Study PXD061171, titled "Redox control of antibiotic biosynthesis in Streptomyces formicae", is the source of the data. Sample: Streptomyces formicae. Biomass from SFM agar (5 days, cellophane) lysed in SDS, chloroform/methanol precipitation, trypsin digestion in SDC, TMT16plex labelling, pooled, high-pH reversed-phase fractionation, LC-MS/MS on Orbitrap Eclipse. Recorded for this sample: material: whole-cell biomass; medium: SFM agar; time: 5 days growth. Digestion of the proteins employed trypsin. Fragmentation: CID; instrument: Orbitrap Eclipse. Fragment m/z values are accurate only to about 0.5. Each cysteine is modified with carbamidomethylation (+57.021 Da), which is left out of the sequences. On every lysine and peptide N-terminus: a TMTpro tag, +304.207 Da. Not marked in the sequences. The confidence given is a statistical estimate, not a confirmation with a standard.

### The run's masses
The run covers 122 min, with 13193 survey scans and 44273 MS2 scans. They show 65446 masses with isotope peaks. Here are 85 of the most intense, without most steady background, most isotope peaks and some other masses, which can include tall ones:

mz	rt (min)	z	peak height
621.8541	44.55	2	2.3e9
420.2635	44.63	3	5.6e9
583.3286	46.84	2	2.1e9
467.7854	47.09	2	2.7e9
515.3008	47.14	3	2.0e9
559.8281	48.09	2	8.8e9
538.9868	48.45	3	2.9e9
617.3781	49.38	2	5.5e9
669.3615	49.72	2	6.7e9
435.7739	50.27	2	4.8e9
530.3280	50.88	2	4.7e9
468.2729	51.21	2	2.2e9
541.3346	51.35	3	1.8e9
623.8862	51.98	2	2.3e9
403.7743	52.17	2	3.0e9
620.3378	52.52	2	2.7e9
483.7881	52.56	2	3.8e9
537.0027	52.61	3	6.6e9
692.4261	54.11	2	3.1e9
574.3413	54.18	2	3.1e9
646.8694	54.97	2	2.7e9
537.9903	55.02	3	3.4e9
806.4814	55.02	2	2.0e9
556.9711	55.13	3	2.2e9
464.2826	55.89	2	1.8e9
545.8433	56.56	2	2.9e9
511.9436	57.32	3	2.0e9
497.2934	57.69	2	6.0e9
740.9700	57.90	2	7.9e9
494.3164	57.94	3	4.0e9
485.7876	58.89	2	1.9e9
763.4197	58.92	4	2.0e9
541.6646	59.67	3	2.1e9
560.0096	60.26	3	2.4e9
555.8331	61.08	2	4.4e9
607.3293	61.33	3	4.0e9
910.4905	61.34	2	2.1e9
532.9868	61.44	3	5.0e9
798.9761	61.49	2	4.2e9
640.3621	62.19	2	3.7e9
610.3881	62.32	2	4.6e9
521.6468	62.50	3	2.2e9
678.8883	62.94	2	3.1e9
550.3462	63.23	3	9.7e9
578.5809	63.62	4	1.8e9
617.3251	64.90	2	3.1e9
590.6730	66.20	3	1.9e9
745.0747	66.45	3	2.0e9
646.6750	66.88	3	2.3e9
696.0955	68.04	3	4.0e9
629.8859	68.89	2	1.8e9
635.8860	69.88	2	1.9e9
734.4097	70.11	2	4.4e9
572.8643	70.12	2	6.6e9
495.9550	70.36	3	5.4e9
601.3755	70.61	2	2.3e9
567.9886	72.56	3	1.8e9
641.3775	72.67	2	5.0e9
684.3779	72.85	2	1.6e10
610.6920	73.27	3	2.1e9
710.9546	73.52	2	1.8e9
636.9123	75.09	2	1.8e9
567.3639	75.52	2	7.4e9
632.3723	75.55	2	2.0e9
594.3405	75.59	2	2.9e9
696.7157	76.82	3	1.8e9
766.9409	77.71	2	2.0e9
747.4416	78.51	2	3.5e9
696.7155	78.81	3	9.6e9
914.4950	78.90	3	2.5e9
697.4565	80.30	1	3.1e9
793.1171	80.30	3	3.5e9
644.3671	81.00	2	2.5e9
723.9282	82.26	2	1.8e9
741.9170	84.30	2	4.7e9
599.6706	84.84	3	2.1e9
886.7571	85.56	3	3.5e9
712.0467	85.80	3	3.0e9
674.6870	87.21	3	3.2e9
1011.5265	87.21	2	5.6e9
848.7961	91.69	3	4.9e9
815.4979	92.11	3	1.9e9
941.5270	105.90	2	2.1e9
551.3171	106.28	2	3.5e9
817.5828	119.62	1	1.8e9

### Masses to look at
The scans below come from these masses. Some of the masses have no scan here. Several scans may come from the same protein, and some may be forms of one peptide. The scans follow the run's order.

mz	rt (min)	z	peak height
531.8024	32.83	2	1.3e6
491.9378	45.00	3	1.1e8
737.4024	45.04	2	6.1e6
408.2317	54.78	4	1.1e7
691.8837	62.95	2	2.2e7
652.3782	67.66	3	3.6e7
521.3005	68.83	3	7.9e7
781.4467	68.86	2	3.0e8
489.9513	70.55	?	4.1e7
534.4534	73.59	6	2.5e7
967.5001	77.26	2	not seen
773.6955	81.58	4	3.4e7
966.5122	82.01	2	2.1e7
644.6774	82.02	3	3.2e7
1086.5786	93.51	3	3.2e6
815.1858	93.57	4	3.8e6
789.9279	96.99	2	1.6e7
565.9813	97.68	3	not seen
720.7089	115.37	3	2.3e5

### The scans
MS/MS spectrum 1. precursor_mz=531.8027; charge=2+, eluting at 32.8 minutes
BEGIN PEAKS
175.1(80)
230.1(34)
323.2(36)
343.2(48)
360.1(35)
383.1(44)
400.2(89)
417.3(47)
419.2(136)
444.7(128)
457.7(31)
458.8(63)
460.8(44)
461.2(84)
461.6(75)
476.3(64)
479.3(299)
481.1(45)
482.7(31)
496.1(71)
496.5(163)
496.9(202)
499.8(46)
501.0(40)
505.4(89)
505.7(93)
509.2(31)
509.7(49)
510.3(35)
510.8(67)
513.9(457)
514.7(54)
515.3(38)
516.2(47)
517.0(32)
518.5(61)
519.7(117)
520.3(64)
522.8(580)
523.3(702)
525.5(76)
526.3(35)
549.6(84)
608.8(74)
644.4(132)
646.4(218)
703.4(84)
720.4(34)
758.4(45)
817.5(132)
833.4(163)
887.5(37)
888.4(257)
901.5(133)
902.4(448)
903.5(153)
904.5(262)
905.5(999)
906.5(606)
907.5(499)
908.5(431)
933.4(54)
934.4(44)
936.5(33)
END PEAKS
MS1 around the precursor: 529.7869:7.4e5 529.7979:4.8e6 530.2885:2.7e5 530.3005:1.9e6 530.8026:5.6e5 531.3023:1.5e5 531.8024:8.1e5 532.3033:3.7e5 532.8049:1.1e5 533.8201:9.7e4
Assignments:
175.1	y1 +R
360.1	y3 +NA
417.3	y4 +G
644.4	y7 +GGI
419.2	b1 +N
476.3	b2 +G
646.4	b4 +GI
703.4	b5 +G
817.5	b6 +N
888.4	b7 +A
343.2	y3-NH3
400.2	y4-NH3
515.3	b3-H2O
516.2	b3-NH3
505.4	a3
522.8	prec-H2O++
Match: NGGIGNAR (confidence 98%)
From: CDP-glycosylpolyol phosphate:glycosylpolyol glycosylpolyolphosphotransferase (KY5_3162c, A0A291Q8Q4)

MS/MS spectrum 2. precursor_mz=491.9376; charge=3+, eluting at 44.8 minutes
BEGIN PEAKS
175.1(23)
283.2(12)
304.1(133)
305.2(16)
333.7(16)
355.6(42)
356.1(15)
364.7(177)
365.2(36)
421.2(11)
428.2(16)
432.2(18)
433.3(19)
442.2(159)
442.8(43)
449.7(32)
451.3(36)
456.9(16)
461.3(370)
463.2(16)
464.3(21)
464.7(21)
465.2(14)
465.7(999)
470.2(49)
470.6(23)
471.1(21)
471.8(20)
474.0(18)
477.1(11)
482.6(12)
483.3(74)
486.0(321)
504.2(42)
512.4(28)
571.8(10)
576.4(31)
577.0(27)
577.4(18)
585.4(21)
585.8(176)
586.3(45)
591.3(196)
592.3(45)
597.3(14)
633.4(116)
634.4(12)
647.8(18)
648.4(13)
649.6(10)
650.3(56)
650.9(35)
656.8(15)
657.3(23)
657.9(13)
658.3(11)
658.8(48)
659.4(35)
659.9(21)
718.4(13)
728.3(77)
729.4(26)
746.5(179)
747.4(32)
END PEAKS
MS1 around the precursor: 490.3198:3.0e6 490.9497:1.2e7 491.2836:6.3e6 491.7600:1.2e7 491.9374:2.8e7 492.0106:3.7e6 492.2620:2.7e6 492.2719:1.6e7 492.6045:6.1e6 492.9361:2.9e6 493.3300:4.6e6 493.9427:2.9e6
Assignments:
175.1	y1 +R
304.1	y2 +E
504.2	y4 +AE
591.3	y5 +S
728.3	y6 +H
364.7	y6++
449.7	y8++ +GI
576.4	b3 +SAL
633.4	b4 +G
746.5	b5 +I
442.2	b6++ +H
585.8	b9++ +SAE
650.3	b10++ +E
592.3	y5 13C
634.4	b4 13C
729.4	y6 13C
747.4	b5 13C
Match: SALGIHSAEER (confidence 99%)
From: Vitamin B12-dependent ribonucleotide reductase (J4032_09160, A0ABY3WGI1)

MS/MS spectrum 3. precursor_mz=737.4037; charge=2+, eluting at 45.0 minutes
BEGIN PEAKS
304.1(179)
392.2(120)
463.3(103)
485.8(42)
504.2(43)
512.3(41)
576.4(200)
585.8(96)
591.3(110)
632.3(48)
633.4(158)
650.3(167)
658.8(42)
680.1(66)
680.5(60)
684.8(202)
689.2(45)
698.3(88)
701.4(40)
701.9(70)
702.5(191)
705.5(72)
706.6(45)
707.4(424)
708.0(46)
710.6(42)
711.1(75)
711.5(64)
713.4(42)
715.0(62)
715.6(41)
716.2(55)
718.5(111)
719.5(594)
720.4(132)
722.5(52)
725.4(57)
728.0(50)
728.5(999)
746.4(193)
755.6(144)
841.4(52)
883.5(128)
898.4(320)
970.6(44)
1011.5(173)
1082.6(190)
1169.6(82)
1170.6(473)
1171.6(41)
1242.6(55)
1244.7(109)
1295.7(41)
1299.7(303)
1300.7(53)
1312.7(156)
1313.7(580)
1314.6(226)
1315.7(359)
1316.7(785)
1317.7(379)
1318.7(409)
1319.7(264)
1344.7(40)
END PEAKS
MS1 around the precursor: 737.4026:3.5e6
The same neutral mass as scan 2, at another charge and at about the same time. The peaks in common include scan 2's b3, b4, b5, b9++, b10++, y2, y4 and y5.
Assignments:
304.1	y2 +ER
504.2	y4 +AE
591.3	y5 +S
841.4	y7 +IH
898.4	y8 +G
1011.5	y9 +L
1082.6	y10 +A
392.2	b1 +S
463.3	b2 +A
576.4	b3 +L
633.4	b4 +G
746.4	b5 +I
883.5	b6 +H
970.6	b7 +S
485.8	b7++
1170.6	b9 +AE
585.8	b9++
1299.7	b10 +E
650.3	b10++
718.5	a5
728.5	prec-H2O++
1171.6	b9 13C
1300.7	b10 13C
Match: SALGIHSAEER (confidence 99%)
From: Vitamin B12-dependent ribonucleotide reductase (J4032_09160, A0ABY3WGI1)

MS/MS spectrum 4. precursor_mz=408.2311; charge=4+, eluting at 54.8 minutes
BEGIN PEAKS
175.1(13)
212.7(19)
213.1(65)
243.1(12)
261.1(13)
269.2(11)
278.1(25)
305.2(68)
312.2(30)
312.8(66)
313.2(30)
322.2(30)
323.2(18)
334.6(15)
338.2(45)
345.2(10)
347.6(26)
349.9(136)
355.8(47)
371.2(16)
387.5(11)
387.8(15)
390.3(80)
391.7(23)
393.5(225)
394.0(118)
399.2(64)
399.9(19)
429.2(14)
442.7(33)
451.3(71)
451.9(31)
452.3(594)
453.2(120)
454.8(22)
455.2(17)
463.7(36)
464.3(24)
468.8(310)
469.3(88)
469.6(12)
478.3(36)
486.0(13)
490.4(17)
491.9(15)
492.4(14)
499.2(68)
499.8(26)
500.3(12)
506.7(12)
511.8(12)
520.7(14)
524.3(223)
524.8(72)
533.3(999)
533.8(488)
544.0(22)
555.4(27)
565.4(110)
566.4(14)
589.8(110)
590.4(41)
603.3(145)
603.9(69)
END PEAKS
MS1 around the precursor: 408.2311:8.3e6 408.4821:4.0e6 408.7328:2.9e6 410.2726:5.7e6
Assignments:
312.2	y2 +HR
468.8	y7++
533.3	y8++ +E
589.8	y9++ +I
394.0	y9+++
452.3	b1 +F
565.4	b2 +I
603.3	b7++
524.3	y8-H2O++
453.2	b1 13C
566.4	b2 13C
Match: FIEERPELHR (confidence 98%)
From: CDP-glycosylpolyol phosphate:glycosylpolyol glycosylpolyolphosphotransferase (KY5_3162c, A0A291Q8Q4)

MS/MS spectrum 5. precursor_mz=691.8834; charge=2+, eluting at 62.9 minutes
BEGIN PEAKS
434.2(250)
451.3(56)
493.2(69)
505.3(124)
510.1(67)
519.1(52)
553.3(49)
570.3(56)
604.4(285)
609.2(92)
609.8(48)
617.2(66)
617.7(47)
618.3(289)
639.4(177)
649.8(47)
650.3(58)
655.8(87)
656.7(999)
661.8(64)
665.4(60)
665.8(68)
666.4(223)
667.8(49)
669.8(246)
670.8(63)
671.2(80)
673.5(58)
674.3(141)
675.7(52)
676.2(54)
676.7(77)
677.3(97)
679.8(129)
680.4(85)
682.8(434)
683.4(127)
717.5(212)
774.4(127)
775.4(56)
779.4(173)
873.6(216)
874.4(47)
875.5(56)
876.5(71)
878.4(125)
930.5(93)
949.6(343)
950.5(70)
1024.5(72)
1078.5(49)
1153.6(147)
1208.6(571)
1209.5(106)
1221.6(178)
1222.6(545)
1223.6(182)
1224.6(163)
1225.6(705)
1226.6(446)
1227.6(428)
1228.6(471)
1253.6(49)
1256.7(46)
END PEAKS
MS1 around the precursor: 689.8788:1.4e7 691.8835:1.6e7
Assignments:
510.1	y4
609.2	y5 +V
666.4	y6 +G
779.4	y7 +L
878.4	y8 +V
949.6	y9 +A
434.2	b1 +E
505.3	b2 +A
604.4	b3 +V
717.5	b4 +L
774.4	b5 +G
873.6	b6 +V
930.5	b7 +G
1208.6	b9 +YD
493.2	y4-NH3
682.8	prec-H2O++
775.4	b5 13C
874.4	b6 13C
950.5	y9 13C
1209.5	b9 13C
Match: EAVLGVGYDR (confidence 99%)
From: Phosphodiester glycosidase domain-containing protein (KY5_0768, A0A291Q2S0)

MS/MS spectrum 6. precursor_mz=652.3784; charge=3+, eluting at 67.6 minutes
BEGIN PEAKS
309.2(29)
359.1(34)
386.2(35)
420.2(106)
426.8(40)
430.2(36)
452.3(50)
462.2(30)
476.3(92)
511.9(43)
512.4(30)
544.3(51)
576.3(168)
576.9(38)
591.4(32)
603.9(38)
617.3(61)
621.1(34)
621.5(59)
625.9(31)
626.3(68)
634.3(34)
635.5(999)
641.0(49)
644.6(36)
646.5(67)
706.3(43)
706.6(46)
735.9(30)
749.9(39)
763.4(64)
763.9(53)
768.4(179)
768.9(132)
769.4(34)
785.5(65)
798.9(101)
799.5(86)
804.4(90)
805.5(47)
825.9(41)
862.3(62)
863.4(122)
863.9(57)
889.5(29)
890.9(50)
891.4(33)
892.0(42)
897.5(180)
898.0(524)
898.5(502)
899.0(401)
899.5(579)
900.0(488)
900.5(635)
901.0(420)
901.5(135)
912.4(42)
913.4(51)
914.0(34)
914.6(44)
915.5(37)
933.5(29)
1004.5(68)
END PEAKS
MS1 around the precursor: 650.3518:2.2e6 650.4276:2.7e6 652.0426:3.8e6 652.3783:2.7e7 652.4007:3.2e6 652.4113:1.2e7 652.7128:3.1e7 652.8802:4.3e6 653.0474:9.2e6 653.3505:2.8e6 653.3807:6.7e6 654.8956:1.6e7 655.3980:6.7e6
Assignments:
359.1	y3 +PSR
430.2	y4 +A
544.3	y5 +N
804.4	y7 +FI
933.5	y8 +E
1004.5	y9 +A
768.4	y11++ +KV
420.2	b1 +D
476.3	b3++ +KV
576.3	b5++ +AE
798.9	b9++
805.5	y7 13C
Match: DKVAEFINAPSR (confidence 90%)
From: cysteine desulfurase (KY5_1842c, A0A291Q4Z5)

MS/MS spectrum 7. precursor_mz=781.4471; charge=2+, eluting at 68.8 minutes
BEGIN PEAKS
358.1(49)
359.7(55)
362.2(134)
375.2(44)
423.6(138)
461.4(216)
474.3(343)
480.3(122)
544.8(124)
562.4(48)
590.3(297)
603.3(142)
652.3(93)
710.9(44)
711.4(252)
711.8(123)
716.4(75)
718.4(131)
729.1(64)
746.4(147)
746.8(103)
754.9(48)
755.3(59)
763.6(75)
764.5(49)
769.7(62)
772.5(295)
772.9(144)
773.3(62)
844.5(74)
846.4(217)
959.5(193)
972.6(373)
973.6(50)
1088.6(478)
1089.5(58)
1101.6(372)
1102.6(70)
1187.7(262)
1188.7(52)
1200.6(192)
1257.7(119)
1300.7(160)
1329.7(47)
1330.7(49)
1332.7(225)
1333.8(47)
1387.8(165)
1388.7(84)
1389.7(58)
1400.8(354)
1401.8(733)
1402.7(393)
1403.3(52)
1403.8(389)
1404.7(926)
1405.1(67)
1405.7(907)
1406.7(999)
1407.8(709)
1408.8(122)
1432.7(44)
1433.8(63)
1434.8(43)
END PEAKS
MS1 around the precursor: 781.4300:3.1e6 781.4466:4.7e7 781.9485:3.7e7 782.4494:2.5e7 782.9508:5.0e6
Assignments:
375.2	y3 +LSR
474.3	y4 +V
603.3	y5 +E
716.4	y6 +I
844.5	y7 +Q
972.6	y8 +Q
1101.6	y9 +E
1200.6	y10 +V
362.2	b1 +G
461.4	b2 +V
590.3	b3 +E
718.4	b4 +Q
846.4	b5 +Q
959.5	b6 +I
1088.6	b7 +E
1187.7	b8 +V
1300.7	b9 +L
1387.8	b10 +S
358.1	y3-NH3
562.4	a3
772.5	prec-H2O++
973.6	y8 13C
1089.5	b7 13C
1102.6	y9 13C
1188.7	b8 13C
1388.7	b10 13C
Match: GVEQQIEVLSR (confidence 99%)
From: Phosphate transport regulator (KY5_3814c, A0A291QB18)

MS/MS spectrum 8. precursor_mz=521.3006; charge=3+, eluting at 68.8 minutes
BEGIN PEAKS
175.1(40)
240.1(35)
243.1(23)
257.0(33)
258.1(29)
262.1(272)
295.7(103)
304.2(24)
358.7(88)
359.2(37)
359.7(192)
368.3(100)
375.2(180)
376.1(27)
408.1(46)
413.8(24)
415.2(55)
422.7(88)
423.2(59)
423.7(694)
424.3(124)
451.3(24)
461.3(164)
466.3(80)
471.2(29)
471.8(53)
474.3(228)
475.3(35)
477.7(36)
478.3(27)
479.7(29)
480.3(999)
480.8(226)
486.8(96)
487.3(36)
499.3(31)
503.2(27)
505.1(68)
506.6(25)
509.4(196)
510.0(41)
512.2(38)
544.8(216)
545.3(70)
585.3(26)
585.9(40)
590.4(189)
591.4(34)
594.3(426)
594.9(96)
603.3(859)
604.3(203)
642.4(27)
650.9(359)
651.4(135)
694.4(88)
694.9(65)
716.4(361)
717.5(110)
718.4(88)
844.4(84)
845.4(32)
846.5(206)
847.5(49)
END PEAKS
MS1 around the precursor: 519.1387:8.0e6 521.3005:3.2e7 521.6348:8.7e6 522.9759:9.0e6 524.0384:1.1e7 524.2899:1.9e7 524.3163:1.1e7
The same neutral mass as scan 7, at another charge and at about the same time. Shared peaks include that scan's b2, b3, b5, y3, y4, y5, y6 and y7.
Assignments:
175.1	y1 +R
262.1	y2 +S
375.2	y3 +L
474.3	y4 +V
603.3	y5 +E
716.4	y6 +I
358.7	y6++
844.4	y7 +Q
422.7	y7++
486.8	y8++ +Q
461.3	b2 +GV
590.4	b3 +E
295.7	b3++
359.7	b4++ +Q
846.5	b5 +Q
423.7	b5++
480.3	b6++ +I
544.8	b7++ +E
594.3	b8++ +V
650.9	b9++ +L
694.4	b10++ +S
376.1	y3 13C
475.3	y4 13C
591.4	b3 13C
604.3	y5 13C
717.5	y6 13C
845.4	y7 13C
847.5	b5 13C
Match: GVEQQIEVLSR (confidence 99%)
From: Phosphate transport regulator (KY5_3814c, A0A291QB18)

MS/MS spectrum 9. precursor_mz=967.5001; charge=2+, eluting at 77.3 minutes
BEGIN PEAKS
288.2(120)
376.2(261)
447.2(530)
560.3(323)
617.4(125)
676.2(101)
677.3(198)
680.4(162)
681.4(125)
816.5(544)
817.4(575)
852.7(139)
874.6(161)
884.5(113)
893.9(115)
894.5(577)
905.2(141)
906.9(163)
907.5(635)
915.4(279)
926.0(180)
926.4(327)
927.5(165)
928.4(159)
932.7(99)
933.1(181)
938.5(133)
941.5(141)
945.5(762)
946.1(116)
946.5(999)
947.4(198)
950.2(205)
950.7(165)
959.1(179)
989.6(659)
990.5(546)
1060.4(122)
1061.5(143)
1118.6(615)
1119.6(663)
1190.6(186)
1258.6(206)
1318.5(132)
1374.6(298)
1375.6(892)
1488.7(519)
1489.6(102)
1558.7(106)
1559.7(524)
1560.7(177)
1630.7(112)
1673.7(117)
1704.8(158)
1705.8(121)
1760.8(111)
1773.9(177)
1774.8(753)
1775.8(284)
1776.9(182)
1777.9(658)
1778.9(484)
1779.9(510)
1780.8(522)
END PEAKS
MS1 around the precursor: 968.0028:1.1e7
Assignments:
816.5	y7
945.5	y8 +E
1060.4	y9 +D
1374.6	y12 +GQE
1558.7	y14 +AL
376.2	b1 +A
447.2	b2 +A
560.3	b3 +L
617.4	b4 +G
874.6	b6 +QE
989.6	b7 +D
1118.6	b8 +E
1488.7	b11 +PWS
1559.7	b12 +A
1489.6	b11 13C
1560.7	b12 13C
Match: AALGQEDEPWSALSR (confidence 99%)
From: Transcriptional regulator, TetR family (KY5_3852, A0A291QAP1)

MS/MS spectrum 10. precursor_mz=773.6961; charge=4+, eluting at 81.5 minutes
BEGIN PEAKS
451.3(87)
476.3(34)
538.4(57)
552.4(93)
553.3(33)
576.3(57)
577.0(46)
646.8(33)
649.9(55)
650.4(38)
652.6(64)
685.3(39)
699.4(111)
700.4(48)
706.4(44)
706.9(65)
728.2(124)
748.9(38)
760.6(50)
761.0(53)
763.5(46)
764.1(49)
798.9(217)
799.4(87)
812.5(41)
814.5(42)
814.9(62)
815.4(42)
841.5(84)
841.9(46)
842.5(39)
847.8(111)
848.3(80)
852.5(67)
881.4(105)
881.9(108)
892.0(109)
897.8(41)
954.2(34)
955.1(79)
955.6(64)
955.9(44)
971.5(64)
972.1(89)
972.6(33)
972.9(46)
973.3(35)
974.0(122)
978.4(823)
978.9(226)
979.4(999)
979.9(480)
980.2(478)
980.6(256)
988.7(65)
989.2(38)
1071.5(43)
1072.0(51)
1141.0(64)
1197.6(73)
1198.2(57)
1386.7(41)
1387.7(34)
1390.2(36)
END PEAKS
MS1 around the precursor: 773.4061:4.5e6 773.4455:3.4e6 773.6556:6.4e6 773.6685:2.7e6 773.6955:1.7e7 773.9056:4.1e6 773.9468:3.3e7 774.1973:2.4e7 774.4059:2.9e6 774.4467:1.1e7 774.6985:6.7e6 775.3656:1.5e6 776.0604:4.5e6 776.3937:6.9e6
Assignments:
451.3	y1 +K
552.4	y2 +T
699.4	y3 +F
812.5	y4 +I
897.8	y13++
852.5	b2 +DK
798.9	b9++
881.4	b18+++
847.8	b10++ or b17+++
553.3	y2 13C
700.4	y3 13C
Match: DKVAEFINAPSRDEVIFTK (confidence 99%)
From: cysteine desulfurase (KY5_1842c, A0A291Q4Z5)

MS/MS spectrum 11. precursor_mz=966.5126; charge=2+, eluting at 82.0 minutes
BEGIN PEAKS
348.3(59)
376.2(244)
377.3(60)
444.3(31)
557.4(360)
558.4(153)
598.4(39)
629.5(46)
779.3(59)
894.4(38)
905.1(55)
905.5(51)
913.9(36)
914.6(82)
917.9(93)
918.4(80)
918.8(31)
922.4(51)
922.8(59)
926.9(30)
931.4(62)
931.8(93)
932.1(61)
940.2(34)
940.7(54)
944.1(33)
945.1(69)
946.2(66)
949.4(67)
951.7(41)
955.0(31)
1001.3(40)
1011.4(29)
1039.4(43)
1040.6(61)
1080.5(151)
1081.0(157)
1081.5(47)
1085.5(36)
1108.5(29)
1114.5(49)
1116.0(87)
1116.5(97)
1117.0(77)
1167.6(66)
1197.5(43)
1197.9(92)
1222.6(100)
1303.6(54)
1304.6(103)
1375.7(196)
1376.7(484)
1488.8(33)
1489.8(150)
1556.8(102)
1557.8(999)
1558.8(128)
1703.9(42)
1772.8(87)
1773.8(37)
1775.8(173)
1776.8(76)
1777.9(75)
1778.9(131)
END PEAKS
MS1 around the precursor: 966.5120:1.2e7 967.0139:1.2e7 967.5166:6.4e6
Assignments:
444.3	y4
557.4	y5 +I
1039.4	y9
1303.6	y11 +TY
1556.8	y14 +PGV
376.2	b1 +A
629.5	b4 +PGV
1375.7	b10
1488.8	b11 +I
348.3	a1
1085.5	a8
1557.8	a12
377.3	b1 13C
558.4	y5 13C
Match: APGVTYGYFDIPTAR (confidence 50%)
From: Phosphodiester glycosidase domain-containing protein (KY5_0768, A0A291Q2S0), if the peptide is right

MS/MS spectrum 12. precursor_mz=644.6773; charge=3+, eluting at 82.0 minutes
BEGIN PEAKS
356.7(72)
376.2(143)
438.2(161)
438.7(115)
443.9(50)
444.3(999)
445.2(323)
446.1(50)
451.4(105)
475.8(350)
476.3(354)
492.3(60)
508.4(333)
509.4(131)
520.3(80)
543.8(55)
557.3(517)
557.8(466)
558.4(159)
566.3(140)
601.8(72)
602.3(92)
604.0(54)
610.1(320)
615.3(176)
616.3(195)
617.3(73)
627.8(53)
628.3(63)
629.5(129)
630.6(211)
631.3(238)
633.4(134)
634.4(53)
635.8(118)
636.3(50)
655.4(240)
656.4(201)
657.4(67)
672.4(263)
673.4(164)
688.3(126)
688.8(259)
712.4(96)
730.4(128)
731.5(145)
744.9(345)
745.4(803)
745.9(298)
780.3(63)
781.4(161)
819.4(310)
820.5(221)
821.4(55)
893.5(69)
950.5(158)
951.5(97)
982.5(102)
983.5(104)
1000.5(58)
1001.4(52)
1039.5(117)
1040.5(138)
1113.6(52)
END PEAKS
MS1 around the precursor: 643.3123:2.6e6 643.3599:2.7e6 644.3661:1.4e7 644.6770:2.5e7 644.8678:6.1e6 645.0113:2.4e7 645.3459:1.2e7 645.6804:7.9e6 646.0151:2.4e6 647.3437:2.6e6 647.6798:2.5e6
Assignments:
444.3	y4
557.3	y5 +I
672.4	y6 +D
819.4	y7 +F
982.5	y8 +Y
1039.5	y9 +G
520.3	y9++
602.3	y10++ +Y
376.2	b1 +A
629.5	b4 +PGV
893.5	b6 +TY
950.5	b7 +G
475.8	b7++
1113.6	b8 +Y
688.8	b10++ +FD
745.4	b11++ +I
712.4	b5-H2O
730.4	y13++ or b5
445.2	y4 13C
951.5	b7 13C
Match: APGVTYGYFDIPTAR (confidence 99%)
From: Phosphodiester glycosidase domain-containing protein (KY5_0768, A0A291Q2S0)

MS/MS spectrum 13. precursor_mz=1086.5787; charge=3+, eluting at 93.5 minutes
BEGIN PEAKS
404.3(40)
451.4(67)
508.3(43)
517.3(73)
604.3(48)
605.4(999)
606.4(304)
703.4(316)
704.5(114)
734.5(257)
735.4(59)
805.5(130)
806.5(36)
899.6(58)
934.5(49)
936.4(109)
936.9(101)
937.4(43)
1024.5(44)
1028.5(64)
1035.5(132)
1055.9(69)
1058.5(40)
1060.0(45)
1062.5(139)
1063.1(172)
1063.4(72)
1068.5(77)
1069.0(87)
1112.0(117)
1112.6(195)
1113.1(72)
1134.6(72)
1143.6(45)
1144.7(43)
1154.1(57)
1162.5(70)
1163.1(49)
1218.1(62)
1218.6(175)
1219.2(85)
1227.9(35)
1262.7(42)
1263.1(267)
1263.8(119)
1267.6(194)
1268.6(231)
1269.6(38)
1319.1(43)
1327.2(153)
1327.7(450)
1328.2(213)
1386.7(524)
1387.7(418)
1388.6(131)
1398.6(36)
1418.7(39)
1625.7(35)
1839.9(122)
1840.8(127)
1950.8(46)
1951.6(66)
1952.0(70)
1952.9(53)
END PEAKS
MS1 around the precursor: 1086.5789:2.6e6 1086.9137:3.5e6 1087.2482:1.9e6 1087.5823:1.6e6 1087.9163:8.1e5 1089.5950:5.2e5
Assignments:
451.4	y1 +K
508.3	y2 +G
605.4	y3 +P
734.5	y4 +E
805.5	y5 +A
934.5	y6 +E
1035.5	y7 +T
1134.6	y8 +V
936.4	y15++
404.3	b1 +V
517.3	b2 +L
703.4	b3 +W
899.6	b5 +PV
1028.5	b6 +E
1143.6	b7 +D
1386.7	b10 +GGE
1839.9	b14
1062.5	b17++ +GQV
1112.6	b18++ +V
1263.1	b21++ +TEA
1327.2	b22++ +E
1218.1	b20-H2O++
606.4	y3 13C
704.5	b3 13C
735.4	y4 13C
1387.7	b10 13C
1840.8	b14 13C
Match: VLWPVEDGGEPQDLGQVVTEAEPGK (confidence 99%)
From: Transcriptional regulator, ArsR family (KY5_7522c, A0A291QL40)

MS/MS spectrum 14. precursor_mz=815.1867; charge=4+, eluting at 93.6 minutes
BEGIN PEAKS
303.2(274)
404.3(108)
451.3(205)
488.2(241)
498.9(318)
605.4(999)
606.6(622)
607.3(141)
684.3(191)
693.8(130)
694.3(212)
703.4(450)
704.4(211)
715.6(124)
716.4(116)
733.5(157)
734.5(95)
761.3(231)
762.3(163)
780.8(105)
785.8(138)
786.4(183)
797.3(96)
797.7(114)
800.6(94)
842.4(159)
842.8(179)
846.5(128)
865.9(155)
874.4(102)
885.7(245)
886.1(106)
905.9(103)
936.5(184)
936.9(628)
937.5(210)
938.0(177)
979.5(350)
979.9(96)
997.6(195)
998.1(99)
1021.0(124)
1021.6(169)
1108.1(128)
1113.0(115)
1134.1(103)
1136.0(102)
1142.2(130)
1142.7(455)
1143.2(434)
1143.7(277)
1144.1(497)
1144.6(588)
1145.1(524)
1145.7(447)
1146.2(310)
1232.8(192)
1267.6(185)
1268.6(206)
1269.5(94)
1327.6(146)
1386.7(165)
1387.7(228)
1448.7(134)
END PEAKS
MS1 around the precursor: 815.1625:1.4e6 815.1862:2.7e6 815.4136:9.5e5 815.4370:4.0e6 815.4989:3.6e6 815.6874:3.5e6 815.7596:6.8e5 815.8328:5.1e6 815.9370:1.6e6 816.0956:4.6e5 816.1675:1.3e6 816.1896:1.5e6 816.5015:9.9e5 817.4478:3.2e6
The same neutral mass as scan 13, at another charge and at about the same time. The peaks in common include that scan's b1, b3, b10, b22++, y1, y3 and y4.
Assignments:
451.3	y1 +K
605.4	y3 +PG
303.2	y3++
734.5	y4 +E
936.9	y15++
404.3	b1 +V
703.4	b3 +LW
800.6	b4 +P
1386.7	b10
1327.6	b22++
704.4	b3 13C
Match: VLWPVEDGGEPQDLGQVVTEAEPGK (confidence 90%)
From: Transcriptional regulator, ArsR family (KY5_7522c, A0A291QL40)

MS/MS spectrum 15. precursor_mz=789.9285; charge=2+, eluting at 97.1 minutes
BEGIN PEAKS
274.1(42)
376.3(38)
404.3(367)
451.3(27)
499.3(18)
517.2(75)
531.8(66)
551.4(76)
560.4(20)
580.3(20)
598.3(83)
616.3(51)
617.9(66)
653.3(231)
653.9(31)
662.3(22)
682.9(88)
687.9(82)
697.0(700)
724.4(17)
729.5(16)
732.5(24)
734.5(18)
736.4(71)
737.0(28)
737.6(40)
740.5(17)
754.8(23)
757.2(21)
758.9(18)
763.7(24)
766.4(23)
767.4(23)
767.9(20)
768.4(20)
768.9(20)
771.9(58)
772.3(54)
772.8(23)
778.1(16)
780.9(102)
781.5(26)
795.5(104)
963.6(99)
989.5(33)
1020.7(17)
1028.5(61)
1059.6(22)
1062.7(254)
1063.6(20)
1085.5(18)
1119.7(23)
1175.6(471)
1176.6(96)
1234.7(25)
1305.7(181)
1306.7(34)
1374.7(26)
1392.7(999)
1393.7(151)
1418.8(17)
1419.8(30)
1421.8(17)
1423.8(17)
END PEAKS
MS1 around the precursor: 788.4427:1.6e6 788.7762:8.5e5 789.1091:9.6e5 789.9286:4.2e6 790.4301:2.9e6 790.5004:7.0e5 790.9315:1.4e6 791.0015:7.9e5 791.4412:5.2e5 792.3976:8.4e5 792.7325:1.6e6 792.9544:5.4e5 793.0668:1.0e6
Assignments: nothing assigned
Match: unidentified

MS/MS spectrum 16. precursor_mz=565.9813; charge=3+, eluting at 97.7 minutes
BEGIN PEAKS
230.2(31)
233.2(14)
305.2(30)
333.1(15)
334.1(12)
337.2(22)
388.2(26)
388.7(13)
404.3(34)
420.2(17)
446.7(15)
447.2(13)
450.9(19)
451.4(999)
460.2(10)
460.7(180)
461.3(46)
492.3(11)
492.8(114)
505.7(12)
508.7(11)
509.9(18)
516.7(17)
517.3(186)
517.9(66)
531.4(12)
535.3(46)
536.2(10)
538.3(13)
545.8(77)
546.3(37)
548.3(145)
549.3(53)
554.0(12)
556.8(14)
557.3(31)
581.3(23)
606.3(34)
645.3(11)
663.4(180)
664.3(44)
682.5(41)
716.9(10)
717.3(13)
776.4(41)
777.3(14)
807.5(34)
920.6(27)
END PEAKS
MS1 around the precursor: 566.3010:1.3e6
Assignments:
535.3	y5
606.3	y6 +A
663.4	y7 +G
776.4	y8 +L
807.5	b4
920.6	b5 +L
460.7	b5++
545.8	b7++ +LG
581.3	b8++ +A
682.5	b10++ +DS
517.3	y5-H2O or b6++
536.2	y5 13C
664.3	y7 13C
777.3	y8 13C
Match: LLM(+15.99)ELLGADSSAR (confidence 99%)
From: Phosphate transport regulator (KY5_3814c, A0A291QB18)

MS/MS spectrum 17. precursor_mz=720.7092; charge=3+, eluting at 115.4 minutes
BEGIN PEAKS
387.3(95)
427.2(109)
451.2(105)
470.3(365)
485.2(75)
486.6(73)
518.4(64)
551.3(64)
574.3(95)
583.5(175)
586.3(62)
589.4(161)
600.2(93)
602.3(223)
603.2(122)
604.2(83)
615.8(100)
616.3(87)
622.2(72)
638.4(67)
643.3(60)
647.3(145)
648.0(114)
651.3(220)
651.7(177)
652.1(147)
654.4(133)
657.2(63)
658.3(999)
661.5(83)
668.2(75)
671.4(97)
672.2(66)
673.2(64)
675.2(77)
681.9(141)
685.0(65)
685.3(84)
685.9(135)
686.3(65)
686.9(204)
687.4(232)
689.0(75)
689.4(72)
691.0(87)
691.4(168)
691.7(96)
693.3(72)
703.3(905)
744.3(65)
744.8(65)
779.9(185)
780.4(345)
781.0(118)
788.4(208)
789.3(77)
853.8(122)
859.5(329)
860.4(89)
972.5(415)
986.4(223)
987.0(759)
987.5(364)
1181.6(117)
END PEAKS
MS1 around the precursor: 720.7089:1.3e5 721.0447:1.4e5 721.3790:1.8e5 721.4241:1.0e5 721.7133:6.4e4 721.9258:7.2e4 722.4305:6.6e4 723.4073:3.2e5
Assignments:
602.3	y5
788.4	y7 +DA
972.5	b6
615.8	b8++ +EE
686.9	b10++ +AA
744.3	b11++ +D
780.4	b12++ +A
853.8	b13++ +F
987.0	b15++ +EH
518.4	a2
651.3	y12++ or b9++
859.5	y8 or b5
789.3	y7 13C
Match: QIVDVLEEAADAFEHVA (confidence 90%)
From: Phosphate transport regulator (KY5_3814c, A0A291QB18)

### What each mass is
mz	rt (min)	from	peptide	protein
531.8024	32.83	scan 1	NGGIGNAR	CDP-glycosylpolyol phosphate:glycosylpolyol glycosylpolyolphosphotransferase (A0A291Q8Q4)
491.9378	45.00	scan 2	SALGIHSAEER	Vitamin B12-dependent ribonucleotide reductase (A0ABY3WGI1)
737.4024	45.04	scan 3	SALGIHSAEER	Vitamin B12-dependent ribonucleotide reductase (A0ABY3WGI1)
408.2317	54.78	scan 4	FIEERPELHR	CDP-glycosylpolyol phosphate:glycosylpolyol glycosylpolyolphosphotransferase (A0A291Q8Q4)
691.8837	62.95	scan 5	EAVLGVGYDR	Phosphodiester glycosidase domain-containing protein (A0A291Q2S0)
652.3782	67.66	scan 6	DKVAEFINAPSR	cysteine desulfurase (A0A291Q4Z5)
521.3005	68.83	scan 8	GVEQQIEVLSR	Phosphate transport regulator (A0A291QB18)
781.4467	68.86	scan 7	GVEQQIEVLSR	Phosphate transport regulator (A0A291QB18)
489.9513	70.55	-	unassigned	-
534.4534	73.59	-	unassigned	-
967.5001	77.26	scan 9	AALGQEDEPWSALSR	Transcriptional regulator, TetR family (A0A291QAP1)
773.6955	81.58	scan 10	DKVAEFINAPSRDEVIFTK	cysteine desulfurase (A0A291Q4Z5)
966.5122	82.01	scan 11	APGVTYGYFDIPTAR (only a guess)	Phosphodiester glycosidase domain-containing protein (A0A291Q2S0), if the peptide is right
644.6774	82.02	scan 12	APGVTYGYFDIPTAR	Phosphodiester glycosidase domain-containing protein (A0A291Q2S0)
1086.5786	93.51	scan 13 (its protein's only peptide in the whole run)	VLWPVEDGGEPQDLGQVVTEAEPGK	Transcriptional regulator, ArsR family (A0A291QL40) (rests on one peptide)
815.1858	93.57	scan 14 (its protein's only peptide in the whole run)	VLWPVEDGGEPQDLGQVVTEAEPGK	Transcriptional regulator, ArsR family (A0A291QL40) (rests on one peptide)
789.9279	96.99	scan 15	unassigned	-
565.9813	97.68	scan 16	LLM(+15.99)ELLGADSSAR	Phosphate transport regulator (A0A291QB18)
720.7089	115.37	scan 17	QIVDVLEEAADAFEHVA	Phosphate transport regulator (A0A291QB18)

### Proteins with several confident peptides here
- Scans 1 and 4: 2 peptides of CDP-glycosylpolyol phosphate:glycosylpolyol glycosylpolyolphosphotransferase (KY5_3162c, A0A291Q8Q4). These scans cover residues 67-74 and 238-247 of its 757 residues.
- Scans 5 and 12: 2 peptides of Phosphodiester glycosidase domain-containing protein (KY5_0768, A0A291Q2S0). These scans cover residues 56-70 and 169-178 of its 430 residues. Scan 11 may belong here too.
- Scans 6 and 10: 2 peptides of cysteine desulfurase (KY5_1842c, A0A291Q4Z5). These scans cover residues 80-98 of its 418 residues.
- Scans 7, 8, 16 and 17: 3 peptides of Phosphate transport regulator (KY5_3814c, A0A291QB18). These scans cover residues 29-41, 111-121 and 179-195 of its 206 residues.